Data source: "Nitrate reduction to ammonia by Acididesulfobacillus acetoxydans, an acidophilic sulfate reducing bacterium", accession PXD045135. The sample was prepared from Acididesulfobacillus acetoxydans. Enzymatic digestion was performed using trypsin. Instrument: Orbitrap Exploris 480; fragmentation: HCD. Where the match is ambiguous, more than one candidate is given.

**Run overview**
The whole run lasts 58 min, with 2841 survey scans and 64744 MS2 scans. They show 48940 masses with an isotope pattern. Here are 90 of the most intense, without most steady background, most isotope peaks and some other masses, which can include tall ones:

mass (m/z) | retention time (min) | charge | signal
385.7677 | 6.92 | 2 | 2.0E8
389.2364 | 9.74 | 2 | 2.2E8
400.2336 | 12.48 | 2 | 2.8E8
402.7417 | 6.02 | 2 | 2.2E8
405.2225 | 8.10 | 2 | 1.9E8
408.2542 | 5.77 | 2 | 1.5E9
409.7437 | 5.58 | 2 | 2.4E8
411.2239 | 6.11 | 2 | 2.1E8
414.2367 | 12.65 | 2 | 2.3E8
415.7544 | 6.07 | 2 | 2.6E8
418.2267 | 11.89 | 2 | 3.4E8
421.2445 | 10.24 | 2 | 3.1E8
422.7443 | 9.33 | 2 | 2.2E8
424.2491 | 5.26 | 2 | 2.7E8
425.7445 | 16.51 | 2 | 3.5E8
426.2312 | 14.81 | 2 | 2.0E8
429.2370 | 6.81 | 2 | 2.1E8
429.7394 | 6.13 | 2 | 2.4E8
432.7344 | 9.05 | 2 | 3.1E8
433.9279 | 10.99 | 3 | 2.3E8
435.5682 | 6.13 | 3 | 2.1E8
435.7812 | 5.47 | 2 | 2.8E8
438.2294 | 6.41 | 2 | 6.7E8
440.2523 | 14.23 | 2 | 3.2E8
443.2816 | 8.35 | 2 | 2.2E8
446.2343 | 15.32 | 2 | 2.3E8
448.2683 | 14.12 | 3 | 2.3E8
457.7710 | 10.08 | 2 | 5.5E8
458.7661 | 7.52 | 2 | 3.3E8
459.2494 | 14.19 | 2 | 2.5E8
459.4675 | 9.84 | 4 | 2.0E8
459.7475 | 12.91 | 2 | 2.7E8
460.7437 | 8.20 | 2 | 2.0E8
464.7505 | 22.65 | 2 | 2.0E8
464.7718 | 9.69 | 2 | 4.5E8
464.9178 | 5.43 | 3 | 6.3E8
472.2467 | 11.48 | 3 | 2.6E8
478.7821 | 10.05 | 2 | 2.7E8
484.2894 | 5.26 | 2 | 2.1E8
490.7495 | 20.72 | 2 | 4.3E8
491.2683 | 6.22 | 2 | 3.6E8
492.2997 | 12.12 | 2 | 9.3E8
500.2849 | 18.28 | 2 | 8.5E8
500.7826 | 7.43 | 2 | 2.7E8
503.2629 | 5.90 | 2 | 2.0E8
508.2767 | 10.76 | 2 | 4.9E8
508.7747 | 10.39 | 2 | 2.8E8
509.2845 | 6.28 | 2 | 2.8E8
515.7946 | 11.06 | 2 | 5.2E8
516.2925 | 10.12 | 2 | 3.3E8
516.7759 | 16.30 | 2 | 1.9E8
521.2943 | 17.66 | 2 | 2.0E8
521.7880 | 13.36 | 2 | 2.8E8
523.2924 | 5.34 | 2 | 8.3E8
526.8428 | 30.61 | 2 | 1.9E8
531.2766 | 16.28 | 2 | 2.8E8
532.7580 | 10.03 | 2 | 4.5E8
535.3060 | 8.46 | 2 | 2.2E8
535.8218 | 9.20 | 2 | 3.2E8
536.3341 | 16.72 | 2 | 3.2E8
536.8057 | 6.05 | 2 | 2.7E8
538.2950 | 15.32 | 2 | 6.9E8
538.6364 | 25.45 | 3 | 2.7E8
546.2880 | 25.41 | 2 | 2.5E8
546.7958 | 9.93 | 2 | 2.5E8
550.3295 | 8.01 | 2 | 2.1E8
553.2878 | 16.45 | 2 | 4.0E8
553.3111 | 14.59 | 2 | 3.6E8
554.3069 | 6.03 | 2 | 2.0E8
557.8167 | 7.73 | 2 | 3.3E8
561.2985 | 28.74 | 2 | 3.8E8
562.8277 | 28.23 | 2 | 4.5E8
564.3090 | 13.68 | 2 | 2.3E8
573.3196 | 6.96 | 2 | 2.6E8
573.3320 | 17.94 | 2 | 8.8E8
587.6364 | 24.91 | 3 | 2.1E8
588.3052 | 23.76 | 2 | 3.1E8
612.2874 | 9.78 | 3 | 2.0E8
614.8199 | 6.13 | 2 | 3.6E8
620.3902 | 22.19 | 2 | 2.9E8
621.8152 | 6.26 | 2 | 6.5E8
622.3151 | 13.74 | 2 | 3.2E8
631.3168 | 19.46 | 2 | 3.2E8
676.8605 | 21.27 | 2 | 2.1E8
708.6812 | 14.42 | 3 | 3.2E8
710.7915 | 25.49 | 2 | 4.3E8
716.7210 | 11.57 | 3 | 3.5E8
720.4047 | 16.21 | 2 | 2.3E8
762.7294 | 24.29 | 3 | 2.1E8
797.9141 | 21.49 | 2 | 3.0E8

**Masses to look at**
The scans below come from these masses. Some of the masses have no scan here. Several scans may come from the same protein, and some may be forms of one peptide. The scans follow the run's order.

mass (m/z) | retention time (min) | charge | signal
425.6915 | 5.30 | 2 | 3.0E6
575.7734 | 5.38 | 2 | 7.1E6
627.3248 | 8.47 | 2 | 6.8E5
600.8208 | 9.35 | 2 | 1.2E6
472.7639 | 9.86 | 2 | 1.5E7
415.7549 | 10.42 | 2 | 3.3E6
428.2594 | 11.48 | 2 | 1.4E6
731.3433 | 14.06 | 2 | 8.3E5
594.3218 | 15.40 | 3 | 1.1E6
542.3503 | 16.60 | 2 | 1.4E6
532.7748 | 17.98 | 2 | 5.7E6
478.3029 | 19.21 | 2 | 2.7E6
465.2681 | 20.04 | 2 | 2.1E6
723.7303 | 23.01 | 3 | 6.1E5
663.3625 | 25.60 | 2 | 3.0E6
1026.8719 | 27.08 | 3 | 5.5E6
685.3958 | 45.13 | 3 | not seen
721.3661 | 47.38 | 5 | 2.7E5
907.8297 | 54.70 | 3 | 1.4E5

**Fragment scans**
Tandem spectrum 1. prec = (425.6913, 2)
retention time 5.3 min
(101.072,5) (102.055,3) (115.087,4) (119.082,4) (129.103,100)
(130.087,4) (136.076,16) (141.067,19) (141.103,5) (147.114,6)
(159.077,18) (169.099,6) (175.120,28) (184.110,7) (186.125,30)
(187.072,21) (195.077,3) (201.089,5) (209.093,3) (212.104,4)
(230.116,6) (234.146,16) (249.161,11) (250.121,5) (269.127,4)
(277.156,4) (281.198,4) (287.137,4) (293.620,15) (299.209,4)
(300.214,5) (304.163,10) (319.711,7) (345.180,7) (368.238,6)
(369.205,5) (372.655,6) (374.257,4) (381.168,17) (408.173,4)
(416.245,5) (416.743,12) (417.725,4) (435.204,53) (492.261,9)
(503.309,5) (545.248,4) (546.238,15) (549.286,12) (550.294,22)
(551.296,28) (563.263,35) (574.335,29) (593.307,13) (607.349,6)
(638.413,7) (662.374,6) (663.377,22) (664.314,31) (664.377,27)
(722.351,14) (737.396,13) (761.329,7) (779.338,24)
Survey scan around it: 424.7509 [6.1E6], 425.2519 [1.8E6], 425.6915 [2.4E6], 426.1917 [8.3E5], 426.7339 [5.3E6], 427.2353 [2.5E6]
Interpretation: ADTQMER, probability 0.99
Assignments:
mz,ion
175.120,y1
304.163,y2
435.204,y3
563.263,y4
664.314,y5
779.338,y6
187.072,b2
287.137,y2-17
545.248,y4-18
546.238,y4-17
761.329,y6-18
381.168,y6-18^2
159.077,a2
101.072,imm. Q
102.055,imm. E

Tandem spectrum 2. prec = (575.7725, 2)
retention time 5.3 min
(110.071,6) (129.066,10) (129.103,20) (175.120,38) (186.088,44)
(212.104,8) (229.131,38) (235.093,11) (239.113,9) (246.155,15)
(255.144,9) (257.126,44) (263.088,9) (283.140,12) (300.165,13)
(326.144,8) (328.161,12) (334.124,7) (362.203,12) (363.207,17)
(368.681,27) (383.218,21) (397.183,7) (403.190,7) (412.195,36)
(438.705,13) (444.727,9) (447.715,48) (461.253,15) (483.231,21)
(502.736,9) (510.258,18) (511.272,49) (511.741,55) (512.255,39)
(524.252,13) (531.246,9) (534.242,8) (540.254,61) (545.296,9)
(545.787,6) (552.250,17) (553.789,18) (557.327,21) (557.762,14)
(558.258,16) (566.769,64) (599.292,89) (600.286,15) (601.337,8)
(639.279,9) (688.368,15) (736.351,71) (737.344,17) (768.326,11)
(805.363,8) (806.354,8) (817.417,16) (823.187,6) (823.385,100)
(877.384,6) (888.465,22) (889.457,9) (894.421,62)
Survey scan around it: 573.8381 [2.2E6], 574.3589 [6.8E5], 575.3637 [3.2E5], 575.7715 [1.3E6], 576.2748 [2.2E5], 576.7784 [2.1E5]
Interpretation: MMAESGKSPGR, probability 0.99
Assignments:
mz,ion
175.120,y1
601.337,y6
688.368,y7
817.417,y8
888.465,y9
444.727,y9^2
510.258,y10^2
263.088,b2
334.124,b3
235.093,a2
566.769,precursor-18^2

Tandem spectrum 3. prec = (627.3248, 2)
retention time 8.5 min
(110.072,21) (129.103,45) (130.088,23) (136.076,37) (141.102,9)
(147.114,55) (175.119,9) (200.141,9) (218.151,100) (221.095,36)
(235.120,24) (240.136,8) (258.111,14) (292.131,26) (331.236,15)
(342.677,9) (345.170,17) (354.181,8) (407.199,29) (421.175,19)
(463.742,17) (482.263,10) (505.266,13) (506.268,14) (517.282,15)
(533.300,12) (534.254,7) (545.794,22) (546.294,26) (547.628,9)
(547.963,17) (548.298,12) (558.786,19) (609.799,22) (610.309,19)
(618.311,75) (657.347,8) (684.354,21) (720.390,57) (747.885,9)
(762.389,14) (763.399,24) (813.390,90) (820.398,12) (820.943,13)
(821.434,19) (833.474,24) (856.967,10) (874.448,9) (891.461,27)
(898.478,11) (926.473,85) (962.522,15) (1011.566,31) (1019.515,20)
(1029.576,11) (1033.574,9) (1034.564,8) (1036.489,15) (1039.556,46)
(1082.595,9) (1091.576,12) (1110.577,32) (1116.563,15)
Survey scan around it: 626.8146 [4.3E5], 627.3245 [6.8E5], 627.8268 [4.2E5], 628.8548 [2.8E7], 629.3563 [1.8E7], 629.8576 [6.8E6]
Interpretation: YGAEISKATDAK, probability 0.99
Assignments:
mz,ion
147.114,y1
218.151,y2
505.266,y5
720.390,y7
833.474,y8
962.522,y9
517.282,y10^2
545.794,y11^2
221.095,b2
292.131,b3
421.175,b4
534.254,b5
1036.489,b10
129.103,y1-18
130.088,y1-17
200.141,y2-18
506.268,a5
258.111,GAE internal
136.076,imm. Y
546.294,y11^2+i

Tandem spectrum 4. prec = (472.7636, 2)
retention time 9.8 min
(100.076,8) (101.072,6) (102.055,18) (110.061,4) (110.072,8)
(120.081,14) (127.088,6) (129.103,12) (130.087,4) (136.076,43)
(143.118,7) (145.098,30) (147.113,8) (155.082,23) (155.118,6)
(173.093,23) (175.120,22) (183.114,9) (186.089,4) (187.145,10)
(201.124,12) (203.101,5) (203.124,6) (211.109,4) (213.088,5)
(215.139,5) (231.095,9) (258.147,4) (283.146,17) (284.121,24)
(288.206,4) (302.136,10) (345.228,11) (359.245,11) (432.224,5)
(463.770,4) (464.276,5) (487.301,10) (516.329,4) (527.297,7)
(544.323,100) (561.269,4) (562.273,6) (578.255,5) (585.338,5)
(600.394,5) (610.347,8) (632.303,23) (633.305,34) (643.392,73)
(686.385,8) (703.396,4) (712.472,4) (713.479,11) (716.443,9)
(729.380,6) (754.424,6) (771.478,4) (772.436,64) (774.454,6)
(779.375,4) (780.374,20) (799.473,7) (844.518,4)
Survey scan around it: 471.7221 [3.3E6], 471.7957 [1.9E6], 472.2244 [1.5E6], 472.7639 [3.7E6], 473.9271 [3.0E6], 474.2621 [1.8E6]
Interpretation: ATEVGQALR, probability 0.99
Assignments:
mz,ion
175.120,y1
288.206,y2
359.245,y3
487.301,y4
544.323,y5
643.392,y6
772.436,y7
173.093,b2
302.136,b3
527.297,y5-17
754.424,y7-18
155.082,b2-18
145.098,a2
186.089,GQ internal
101.072,imm. Q
102.055,imm. E
Likely also present: YFAEQER [z=2] - y3 432.224, y4 561.269, y5 632.303, y6 779.375

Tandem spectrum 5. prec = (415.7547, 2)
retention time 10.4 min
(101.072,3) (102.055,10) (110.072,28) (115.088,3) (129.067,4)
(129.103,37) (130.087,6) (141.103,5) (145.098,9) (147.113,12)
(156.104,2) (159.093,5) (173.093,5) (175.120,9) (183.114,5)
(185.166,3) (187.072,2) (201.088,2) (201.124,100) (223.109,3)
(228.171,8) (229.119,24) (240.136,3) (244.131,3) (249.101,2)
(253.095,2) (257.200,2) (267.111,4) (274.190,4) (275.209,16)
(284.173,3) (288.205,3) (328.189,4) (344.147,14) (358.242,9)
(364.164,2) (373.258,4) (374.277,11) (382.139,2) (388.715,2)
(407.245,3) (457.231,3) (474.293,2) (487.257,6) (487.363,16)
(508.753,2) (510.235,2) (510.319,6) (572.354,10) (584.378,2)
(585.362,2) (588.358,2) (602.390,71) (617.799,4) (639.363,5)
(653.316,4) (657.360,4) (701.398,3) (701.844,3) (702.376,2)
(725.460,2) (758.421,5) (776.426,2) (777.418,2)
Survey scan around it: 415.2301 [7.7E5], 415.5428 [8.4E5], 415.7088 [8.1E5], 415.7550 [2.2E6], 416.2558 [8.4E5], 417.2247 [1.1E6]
Interpretation: DLDIVKK, probability 0.99
Assignments:
mz,ion
147.113,y1
275.209,y2
374.277,y3
487.363,y4
602.390,y5
358.242,y6^2
229.119,b2
344.147,b3
457.231,b4
129.103,y1-18
130.087,y1-17
257.200,y2-18
584.378,y5-18
585.362,y5-17
201.124,a2
407.245,precursor-17^2
228.171,VK internal
328.189,DIV internal

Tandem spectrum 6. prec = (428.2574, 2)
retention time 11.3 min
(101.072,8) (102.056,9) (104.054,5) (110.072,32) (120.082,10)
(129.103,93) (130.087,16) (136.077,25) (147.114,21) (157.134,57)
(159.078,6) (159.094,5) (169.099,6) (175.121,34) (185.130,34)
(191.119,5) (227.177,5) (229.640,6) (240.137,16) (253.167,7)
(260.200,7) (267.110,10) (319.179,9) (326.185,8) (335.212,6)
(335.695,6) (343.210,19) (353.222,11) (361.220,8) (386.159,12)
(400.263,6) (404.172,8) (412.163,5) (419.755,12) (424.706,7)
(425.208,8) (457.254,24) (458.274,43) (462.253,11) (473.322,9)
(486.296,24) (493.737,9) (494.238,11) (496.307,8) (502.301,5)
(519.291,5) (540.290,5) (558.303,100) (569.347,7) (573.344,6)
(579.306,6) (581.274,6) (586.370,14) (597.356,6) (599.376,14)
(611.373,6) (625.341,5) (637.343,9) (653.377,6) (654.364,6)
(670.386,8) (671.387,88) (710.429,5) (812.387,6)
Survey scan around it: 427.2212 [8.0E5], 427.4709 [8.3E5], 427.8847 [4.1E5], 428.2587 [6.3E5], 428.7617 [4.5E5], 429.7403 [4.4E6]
Interpretation: ALITNPAR, probability 0.99
Assignments:
mz,ion
175.121,y1
343.210,y3
457.254,y4
558.303,y5
671.387,y6
185.130,b2
326.185,y3-17
540.290,y5-18
653.377,y6-18
654.364,y6-17
157.134,a2

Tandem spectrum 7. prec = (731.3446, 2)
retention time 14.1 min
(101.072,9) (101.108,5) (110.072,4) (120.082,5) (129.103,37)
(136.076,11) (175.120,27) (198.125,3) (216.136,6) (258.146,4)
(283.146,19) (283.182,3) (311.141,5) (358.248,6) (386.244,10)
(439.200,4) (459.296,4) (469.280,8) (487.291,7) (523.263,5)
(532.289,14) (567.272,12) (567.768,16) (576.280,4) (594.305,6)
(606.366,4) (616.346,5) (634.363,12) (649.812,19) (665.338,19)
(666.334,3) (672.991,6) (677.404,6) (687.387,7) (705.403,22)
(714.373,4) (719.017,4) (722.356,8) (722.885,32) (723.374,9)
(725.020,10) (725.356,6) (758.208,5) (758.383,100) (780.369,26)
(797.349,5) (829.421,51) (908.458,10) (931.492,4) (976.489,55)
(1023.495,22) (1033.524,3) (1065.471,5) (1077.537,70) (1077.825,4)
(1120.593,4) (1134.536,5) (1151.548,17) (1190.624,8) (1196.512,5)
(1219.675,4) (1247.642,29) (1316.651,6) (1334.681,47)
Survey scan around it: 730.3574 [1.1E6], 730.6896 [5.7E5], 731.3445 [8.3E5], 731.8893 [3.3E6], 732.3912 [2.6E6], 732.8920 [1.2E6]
Interpretation: YFQDKDAASFNR, probability 0.99
Assignments:
mz,ion
175.120,y1
523.263,y4
594.305,y5
665.338,y6
780.369,y7
908.458,y8
1023.495,y9
1151.548,y10
576.280,y10^2
649.812,y11^2
311.141,b2
439.200,b3
797.349,b6
1134.536,y10-17
567.272,y10-18^2
567.768,y10-17^2
283.146,a2
101.072,imm. Q
101.108,imm. K
120.082,imm. F
136.076,imm. Y
Likely also present: KSGLTFAPEAGTQR [z=2] - b2 216.136, b4 386.244, b5 487.291, y5 532.289, b6 634.363, y7 758.383, y8 829.421, b9 931.492, y9 976.489, y10 1077.537, y11 1190.624, y12 1247.642, y13 1334.681

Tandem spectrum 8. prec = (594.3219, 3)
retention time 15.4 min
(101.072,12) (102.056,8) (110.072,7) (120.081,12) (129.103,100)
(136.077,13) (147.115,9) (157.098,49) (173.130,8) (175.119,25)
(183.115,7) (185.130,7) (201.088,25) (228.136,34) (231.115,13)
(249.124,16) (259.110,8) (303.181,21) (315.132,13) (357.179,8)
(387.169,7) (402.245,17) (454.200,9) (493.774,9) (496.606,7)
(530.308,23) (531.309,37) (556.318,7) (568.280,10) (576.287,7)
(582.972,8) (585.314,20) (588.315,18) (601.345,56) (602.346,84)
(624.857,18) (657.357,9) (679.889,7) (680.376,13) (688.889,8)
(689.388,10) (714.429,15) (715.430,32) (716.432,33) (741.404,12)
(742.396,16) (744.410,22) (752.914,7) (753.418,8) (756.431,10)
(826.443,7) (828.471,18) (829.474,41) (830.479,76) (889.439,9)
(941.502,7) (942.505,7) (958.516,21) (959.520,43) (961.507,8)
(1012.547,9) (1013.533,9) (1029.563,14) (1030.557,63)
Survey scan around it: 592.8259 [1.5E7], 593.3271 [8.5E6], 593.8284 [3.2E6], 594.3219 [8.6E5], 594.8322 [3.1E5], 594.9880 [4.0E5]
Interpretation: EFQQGHGLKVDGIAGPK, probability 0.90
Assignments:
mz,ion
147.115,y1
657.357,y7
756.431,y8
624.857,y13^2
688.889,y14^2
752.914,y15^2
826.443,y16^2
129.103,y1-18
679.889,y14-18^2
680.376,y14-17^2
744.410,y15-17^2
259.110,b2-18
387.169,b3-18
102.056,a1
249.124,a2
588.315,precursor-18^3
101.072,imm. Q
110.072,imm. H
120.081,imm. F
689.388,y14^2+i
753.418,y15^2+i
Likely also present: GVAENLAQVQR [z=2] - b2 157.098, y1 175.119, b3 228.136, y2 303.181, b4 357.179, y3 402.245, y4 530.308, y5 601.345, y6 714.429, y7 828.471

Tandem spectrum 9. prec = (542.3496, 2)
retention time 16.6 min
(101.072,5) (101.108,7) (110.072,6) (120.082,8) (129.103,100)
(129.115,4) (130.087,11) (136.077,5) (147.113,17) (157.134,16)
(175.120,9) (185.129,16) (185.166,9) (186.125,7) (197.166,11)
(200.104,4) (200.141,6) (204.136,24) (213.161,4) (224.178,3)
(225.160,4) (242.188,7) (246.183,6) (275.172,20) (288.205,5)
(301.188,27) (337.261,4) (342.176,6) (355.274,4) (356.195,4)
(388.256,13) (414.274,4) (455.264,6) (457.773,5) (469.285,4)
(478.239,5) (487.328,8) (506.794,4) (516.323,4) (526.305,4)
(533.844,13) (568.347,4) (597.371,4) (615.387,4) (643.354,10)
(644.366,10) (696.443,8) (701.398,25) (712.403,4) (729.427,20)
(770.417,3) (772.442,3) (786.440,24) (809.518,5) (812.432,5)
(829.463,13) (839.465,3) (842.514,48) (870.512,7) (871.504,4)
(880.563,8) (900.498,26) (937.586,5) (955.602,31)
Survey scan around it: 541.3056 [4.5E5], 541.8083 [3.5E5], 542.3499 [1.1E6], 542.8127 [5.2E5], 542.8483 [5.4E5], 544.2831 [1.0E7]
Interpretation: KLLNQVLAGK, probability 0.99
Assignments:
mz,ion
147.113,y1
204.136,y2
275.172,y3
388.256,y4
487.328,y5
615.387,y6
729.427,y7
842.514,y8
955.602,y9
242.188,b2
355.274,b3
597.371,b5
696.443,b6
809.518,b7
880.563,b8
937.586,b9
129.103,y1-18
130.087,y1-17
186.125,y2-18
712.403,y7-17
224.178,b2-18
225.160,b2-17
337.261,b3-18
101.108,a1
533.844,precursor-17^2
342.176,NQV internal
356.195,LNQ internal
455.264,LNQV internal
101.072,imm. Q

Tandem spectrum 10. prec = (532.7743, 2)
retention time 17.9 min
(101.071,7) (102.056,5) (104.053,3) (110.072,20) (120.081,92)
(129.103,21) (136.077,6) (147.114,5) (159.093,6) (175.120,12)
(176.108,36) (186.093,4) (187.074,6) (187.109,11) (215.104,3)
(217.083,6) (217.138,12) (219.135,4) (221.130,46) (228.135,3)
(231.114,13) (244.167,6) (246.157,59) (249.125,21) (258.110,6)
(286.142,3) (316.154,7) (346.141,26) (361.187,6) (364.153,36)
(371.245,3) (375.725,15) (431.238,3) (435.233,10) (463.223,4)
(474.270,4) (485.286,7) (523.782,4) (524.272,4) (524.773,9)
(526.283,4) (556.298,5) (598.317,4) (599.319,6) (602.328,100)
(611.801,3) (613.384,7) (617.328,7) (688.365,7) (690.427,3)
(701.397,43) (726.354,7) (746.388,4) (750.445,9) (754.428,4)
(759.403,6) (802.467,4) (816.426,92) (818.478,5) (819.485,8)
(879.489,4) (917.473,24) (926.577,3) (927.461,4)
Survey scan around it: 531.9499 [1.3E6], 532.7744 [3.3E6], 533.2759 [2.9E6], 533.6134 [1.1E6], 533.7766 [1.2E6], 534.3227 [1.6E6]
Interpretation: FTDVAGIDAR, probability 0.99
Assignments:
mz,ion
175.120,y1
246.157,y2
361.187,y3
474.270,y4
602.328,y6
701.397,y7
816.426,y8
917.473,y9
249.125,b2
364.153,b3
463.223,b4
231.114,b2-18
346.141,b3-18
221.130,a2
187.074,DA internal
187.109,DV-28 internal
215.104,DV internal
217.083,TD internal
228.135,VAG internal
286.142,DVA internal
316.154,TDV internal
120.081,imm. F

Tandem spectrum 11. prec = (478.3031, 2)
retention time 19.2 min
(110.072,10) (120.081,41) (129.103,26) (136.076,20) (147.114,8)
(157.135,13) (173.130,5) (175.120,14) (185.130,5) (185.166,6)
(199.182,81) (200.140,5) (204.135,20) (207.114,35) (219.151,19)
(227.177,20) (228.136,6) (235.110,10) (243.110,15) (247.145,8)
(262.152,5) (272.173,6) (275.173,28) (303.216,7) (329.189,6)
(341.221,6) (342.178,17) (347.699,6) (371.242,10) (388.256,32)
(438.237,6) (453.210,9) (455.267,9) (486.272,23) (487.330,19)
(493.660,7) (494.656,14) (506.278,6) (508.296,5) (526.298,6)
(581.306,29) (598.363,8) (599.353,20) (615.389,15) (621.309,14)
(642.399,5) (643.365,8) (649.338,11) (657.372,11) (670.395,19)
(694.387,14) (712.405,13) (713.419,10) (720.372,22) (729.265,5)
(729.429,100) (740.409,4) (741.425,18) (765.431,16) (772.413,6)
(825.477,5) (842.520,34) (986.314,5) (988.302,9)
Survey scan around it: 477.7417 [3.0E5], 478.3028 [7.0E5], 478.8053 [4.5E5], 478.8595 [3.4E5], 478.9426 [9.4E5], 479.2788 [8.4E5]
Against scan 9, this peptide measures about 128.09 Da lighter. The peaks in common include that scan's y1, y2, y3, y4, y5, y6, y7 and y8. Shifted by that mass: that scan's b3 to 227.177 (b2 here).
Interpretation: LLNQVLAGK, probability 0.99
Assignments:
mz,ion
147.114,y1
204.135,y2
275.173,y3
388.256,y4
487.330,y5
615.389,y6
729.429,y7
842.520,y8
227.177,b2
341.221,b3
129.103,y1-18
598.363,y6-17
712.405,y7-17
825.477,y8-17
199.182,a2
342.178,NQV internal
455.267,LNQV internal
Likely also present: RSLELAAIYDRK [z=3] - y2 303.216, b4 486.272, y4 581.306, b5 599.353, b6 670.395, y6 765.431

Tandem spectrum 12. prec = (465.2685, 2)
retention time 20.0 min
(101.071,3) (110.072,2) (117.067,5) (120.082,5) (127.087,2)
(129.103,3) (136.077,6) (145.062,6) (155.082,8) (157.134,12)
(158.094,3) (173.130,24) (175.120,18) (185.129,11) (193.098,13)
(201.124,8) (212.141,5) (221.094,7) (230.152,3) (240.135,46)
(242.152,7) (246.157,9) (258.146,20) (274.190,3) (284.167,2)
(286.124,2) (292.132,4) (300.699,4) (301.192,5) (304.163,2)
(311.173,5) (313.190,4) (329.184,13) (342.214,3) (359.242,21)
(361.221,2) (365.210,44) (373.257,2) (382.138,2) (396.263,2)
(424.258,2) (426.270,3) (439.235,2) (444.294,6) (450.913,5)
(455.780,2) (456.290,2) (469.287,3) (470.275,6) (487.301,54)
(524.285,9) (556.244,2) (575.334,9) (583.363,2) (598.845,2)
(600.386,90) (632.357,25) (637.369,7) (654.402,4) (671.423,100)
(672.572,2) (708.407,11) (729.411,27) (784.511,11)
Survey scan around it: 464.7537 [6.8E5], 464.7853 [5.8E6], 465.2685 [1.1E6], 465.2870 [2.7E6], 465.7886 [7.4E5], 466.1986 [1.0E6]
Interpretation: SLPGMAVVR, probability 0.99
Assignments:
mz,ion
175.120,y1
274.190,y2
373.257,y3
444.294,y4
575.334,y5
632.357,y6
729.411,y7
365.210,y7^2
201.124,b2
158.094,y1-17
173.130,a2
286.124,PGM internal
Likely also present: GSLALQIAR [z=2] - b2 145.062, y2 246.157, b3 258.146, b4 329.184, y3 359.242, y4 487.301, y5 600.386, y6 671.423, y7 784.511

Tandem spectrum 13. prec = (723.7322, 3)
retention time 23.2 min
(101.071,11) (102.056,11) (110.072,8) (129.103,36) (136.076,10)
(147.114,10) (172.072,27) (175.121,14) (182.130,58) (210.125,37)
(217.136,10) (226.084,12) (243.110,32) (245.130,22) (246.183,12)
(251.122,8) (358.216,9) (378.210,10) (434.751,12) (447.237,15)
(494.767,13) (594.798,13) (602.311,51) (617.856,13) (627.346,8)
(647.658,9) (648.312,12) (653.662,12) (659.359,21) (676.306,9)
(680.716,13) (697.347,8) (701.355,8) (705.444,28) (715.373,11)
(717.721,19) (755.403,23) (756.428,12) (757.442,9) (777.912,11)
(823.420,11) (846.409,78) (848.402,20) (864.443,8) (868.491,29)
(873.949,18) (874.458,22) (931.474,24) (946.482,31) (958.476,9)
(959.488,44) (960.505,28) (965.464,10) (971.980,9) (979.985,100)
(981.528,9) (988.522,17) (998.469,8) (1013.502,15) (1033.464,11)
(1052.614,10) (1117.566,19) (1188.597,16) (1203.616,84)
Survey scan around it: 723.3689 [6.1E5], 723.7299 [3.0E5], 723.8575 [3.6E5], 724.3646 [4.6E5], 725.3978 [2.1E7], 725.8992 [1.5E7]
Interpretation: EREIVQLLAEGNSNKEIAR, probability 0.90
Assignments:
mz,ion
175.121,y1
988.522,y9
494.767,y9^2
1117.566,y10
1188.597,y11
594.798,y11^2
680.716,y18^3
627.346,b5
755.403,b6
378.210,b6^2
868.491,b7
434.751,b7^2
1052.614,b9
102.056,a1
717.721,precursor-18^3
101.071,imm. Q
Likely also present: NGAPFIGLNDSGGAR [z=2] - b2 172.072, b3 243.110, y5 447.237, y7 676.306, y9 846.409, y10 959.488, y12 1203.616

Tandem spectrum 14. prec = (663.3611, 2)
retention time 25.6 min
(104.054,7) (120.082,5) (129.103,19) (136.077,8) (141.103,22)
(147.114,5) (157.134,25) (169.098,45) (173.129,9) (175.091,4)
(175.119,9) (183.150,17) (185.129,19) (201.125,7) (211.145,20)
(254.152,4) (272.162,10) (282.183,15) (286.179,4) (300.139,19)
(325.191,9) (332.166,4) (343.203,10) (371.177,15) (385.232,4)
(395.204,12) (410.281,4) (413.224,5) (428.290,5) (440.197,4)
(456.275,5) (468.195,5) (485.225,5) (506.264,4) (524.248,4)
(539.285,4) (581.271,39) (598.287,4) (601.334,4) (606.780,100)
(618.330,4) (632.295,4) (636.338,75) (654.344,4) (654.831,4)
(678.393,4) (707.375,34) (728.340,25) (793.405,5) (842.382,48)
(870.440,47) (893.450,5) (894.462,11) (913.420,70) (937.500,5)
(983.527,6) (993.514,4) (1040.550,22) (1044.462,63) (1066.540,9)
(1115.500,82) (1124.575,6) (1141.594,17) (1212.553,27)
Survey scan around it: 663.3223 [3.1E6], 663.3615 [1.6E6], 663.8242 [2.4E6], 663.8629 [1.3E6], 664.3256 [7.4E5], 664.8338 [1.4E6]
Interpretation: ALTGLYAPGSTFK, probability 0.99
Assignments:
mz,ion
147.114,y1
539.285,y5
636.338,y6
707.375,y7
870.440,y8
983.527,y9
1040.550,y10
1141.594,y11
185.129,b2
286.179,b3
343.203,b4
129.103,y1-18
618.330,y6-18
1124.575,y11-17
325.191,b4-18
601.334,b6-18
157.134,a2
254.152,LTG-18 internal
272.162,LTG internal
120.082,imm. F
136.077,imm. Y
Likely also present: IPAMANFGEGYR [z=2] - y1 175.119, b2 211.145, b3 282.183, y3 395.204, b4 413.224, y4 524.248, y5 581.271, y6 728.340, y7 842.382, y8 913.420, y9 1044.462, y10 1115.500, y11 1212.553

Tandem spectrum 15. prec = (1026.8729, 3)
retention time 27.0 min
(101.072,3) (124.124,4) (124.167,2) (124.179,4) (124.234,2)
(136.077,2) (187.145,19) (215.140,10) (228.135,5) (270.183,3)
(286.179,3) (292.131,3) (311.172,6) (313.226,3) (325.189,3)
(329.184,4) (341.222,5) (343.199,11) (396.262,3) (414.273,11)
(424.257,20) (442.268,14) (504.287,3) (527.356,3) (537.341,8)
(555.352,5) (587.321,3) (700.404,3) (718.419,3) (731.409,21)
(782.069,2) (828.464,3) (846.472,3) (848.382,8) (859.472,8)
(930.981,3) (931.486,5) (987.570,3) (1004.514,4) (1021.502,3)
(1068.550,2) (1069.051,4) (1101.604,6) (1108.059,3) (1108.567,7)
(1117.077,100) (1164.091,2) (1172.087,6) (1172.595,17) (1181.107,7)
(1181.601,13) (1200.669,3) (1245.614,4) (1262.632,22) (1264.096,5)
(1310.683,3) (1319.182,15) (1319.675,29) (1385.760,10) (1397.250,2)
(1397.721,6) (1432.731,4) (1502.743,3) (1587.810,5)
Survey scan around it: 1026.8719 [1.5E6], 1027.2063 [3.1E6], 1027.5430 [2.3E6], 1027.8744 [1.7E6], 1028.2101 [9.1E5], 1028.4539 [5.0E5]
Interpretation: TIAGVIYQPGAFSSVSDGQVNKQPTASSIR, probability 0.99
Assignments:
mz,ion
731.409,y7
859.472,y8
987.570,y9
1101.604,y10
1200.669,y11
1385.760,y13
1587.810,y15
930.981,y18^2
1004.514,y19^2
1068.550,y21^2
1117.077,y22^2
1181.107,y23^2
1262.632,y24^2
1319.182,y25^2
1432.731,y28^2
215.140,b2
286.179,b3
343.199,b4
442.268,b5
555.352,b6
718.419,b7
846.472,b8
1108.059,y22-18^2
1108.567,y22-17^2
1172.087,y23-18^2
1172.595,y23-17^2
1310.683,y25-17^2
325.189,b4-18
424.257,b5-18
537.341,b6-18
700.404,b7-18
828.464,b8-18
187.145,a2
414.273,a5
527.356,a6
228.135,QV internal
270.183,GVI internal
292.131,YQ internal
341.222,IAGV internal
504.287,VIYQ internal
101.072,imm. Q
136.077,imm. Y
931.486,y18^2+i
1069.051,y21^2+i
1181.601,y23^2+i
1319.675,y25^2+i

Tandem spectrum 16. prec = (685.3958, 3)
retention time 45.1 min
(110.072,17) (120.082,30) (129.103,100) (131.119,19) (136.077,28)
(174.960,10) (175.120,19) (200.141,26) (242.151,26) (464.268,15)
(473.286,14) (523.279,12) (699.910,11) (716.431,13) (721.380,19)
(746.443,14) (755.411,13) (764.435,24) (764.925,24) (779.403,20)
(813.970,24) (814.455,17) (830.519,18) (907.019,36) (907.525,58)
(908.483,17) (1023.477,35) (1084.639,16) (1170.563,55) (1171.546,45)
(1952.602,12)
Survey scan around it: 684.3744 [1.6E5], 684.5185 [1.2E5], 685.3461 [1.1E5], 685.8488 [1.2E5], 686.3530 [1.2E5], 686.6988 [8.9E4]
Interpretation: LQSVVENSLEQIIKGLQR, probability 0.90
Assignments:
mz,ion
175.120,y1
473.286,y4
699.910,y12^2
764.435,y13^2
813.970,y14^2
907.019,y16^2
242.151,b2
907.525,y16^2+i

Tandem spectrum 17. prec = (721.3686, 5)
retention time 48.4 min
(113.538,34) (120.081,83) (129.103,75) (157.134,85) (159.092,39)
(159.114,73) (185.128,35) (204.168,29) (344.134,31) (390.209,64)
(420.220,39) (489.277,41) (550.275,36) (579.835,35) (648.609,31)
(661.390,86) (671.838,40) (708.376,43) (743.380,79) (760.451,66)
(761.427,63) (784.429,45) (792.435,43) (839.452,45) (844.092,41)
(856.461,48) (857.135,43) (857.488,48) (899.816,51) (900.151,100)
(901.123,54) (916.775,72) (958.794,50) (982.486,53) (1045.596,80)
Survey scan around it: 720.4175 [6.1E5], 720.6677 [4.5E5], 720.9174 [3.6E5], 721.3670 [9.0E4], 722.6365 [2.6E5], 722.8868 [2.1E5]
Interpretation: no confident match

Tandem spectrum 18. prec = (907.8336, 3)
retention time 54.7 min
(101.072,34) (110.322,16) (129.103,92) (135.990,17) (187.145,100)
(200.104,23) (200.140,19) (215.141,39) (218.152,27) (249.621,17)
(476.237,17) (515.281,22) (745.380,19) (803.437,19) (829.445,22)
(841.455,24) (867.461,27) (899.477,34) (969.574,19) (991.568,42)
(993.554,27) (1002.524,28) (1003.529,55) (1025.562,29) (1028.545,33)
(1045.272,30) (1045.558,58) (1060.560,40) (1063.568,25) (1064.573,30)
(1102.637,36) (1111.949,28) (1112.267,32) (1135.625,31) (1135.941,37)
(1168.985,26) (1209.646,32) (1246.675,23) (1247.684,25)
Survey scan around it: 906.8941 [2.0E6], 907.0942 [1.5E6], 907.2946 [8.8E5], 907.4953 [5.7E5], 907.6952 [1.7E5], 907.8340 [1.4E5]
Interpretation: none found

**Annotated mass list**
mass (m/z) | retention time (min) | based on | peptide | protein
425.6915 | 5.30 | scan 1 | ADTQMER | Peptidase M42, domain 2 (A0A8S0WZA5)
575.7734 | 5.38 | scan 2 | MMAESGKSPGR | proC
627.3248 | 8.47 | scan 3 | YGAEISKATDAK | Penicillin binding protein transpeptidase domain (A0A8S0Y1E3)
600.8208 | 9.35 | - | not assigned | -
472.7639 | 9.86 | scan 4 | ATEVGQALR | Peptidase M42, domain 2 (A0A8S0WZA5)
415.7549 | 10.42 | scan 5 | DLDIVKK | Penicillin binding protein transpeptidase domain (A0A8S0Y1E3)
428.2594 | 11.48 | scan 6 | ALITNPAR | Amino acid permease, conserved site (A0A8S0XYG7)
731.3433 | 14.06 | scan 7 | YFQDKDAASFNR | Penicillin binding protein transpeptidase domain (A0A8S0Y1E3)
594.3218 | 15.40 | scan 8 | EFQQGHGLKVDGIAGPK | Spore cortex-lytic enzyme (A0A8S0VVL5)
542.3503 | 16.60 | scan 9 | KLLNQVLAGK | Peptidase M42, domain 2 (A0A8S0WZA5)
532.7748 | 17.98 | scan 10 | FTDVAGIDAR | Peptidase M42, domain 2 (A0A8S0WZA5)
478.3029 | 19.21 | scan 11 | LLNQVLAGK | Peptidase M42, domain 2 (A0A8S0WZA5)
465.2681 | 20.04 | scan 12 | SLPGMAVVR | proC
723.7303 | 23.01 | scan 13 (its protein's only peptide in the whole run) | EREIVQLLAEGNSNKEIAR | Stage 0 sporulation protein A homolog (A0A8S0WDP1) (rests on one peptide)
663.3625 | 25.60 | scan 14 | ALTGLYAPGSTFK | Penicillin binding protein transpeptidase domain (A0A8S0Y1E3)
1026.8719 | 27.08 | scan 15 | TIAGVIYQPGAFSSVSDGQVNKQPTASSIR | Spore cortex-lytic enzyme (A0A8S0VVL5)
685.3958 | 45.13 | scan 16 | LQSVVENSLEQIIKGLQR | Penicillin binding protein transpeptidase domain (A0A8S0Y1E3)
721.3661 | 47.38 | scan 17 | not assigned | -
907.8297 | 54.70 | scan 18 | not assigned | -

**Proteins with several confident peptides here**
- Scans 1, 4, 9, 10 and 11: 5 peptides of Peptidase M42, domain 2 (DEACI_2551, A0A8S0WZA5). These scans cover residues 2-8, 89-98, 127-135 and 168-177 of its 352 residues.
- Scans 2 and 12: 2 peptides of Pyrroline-5-carboxylate reductase (proC, A0A8S0X5I1). These scans cover residues 130-138 and 235-245 of its 293 residues.
- Scans 3, 5, 7, 14 and 16: 5 peptides of Penicillin binding protein transpeptidase domain (DEACI_0057, A0A8S0Y1E3). These scans cover residues 269-286, 332-356, 486-497 and 597-603 of its 691 residues.
- Scans 8 and 15: 2 peptides of Spore cortex-lytic enzyme (DEACI_0390, A0A8S0VVL5). These scans cover residues 72-88 and 153-182 of its 227 residues.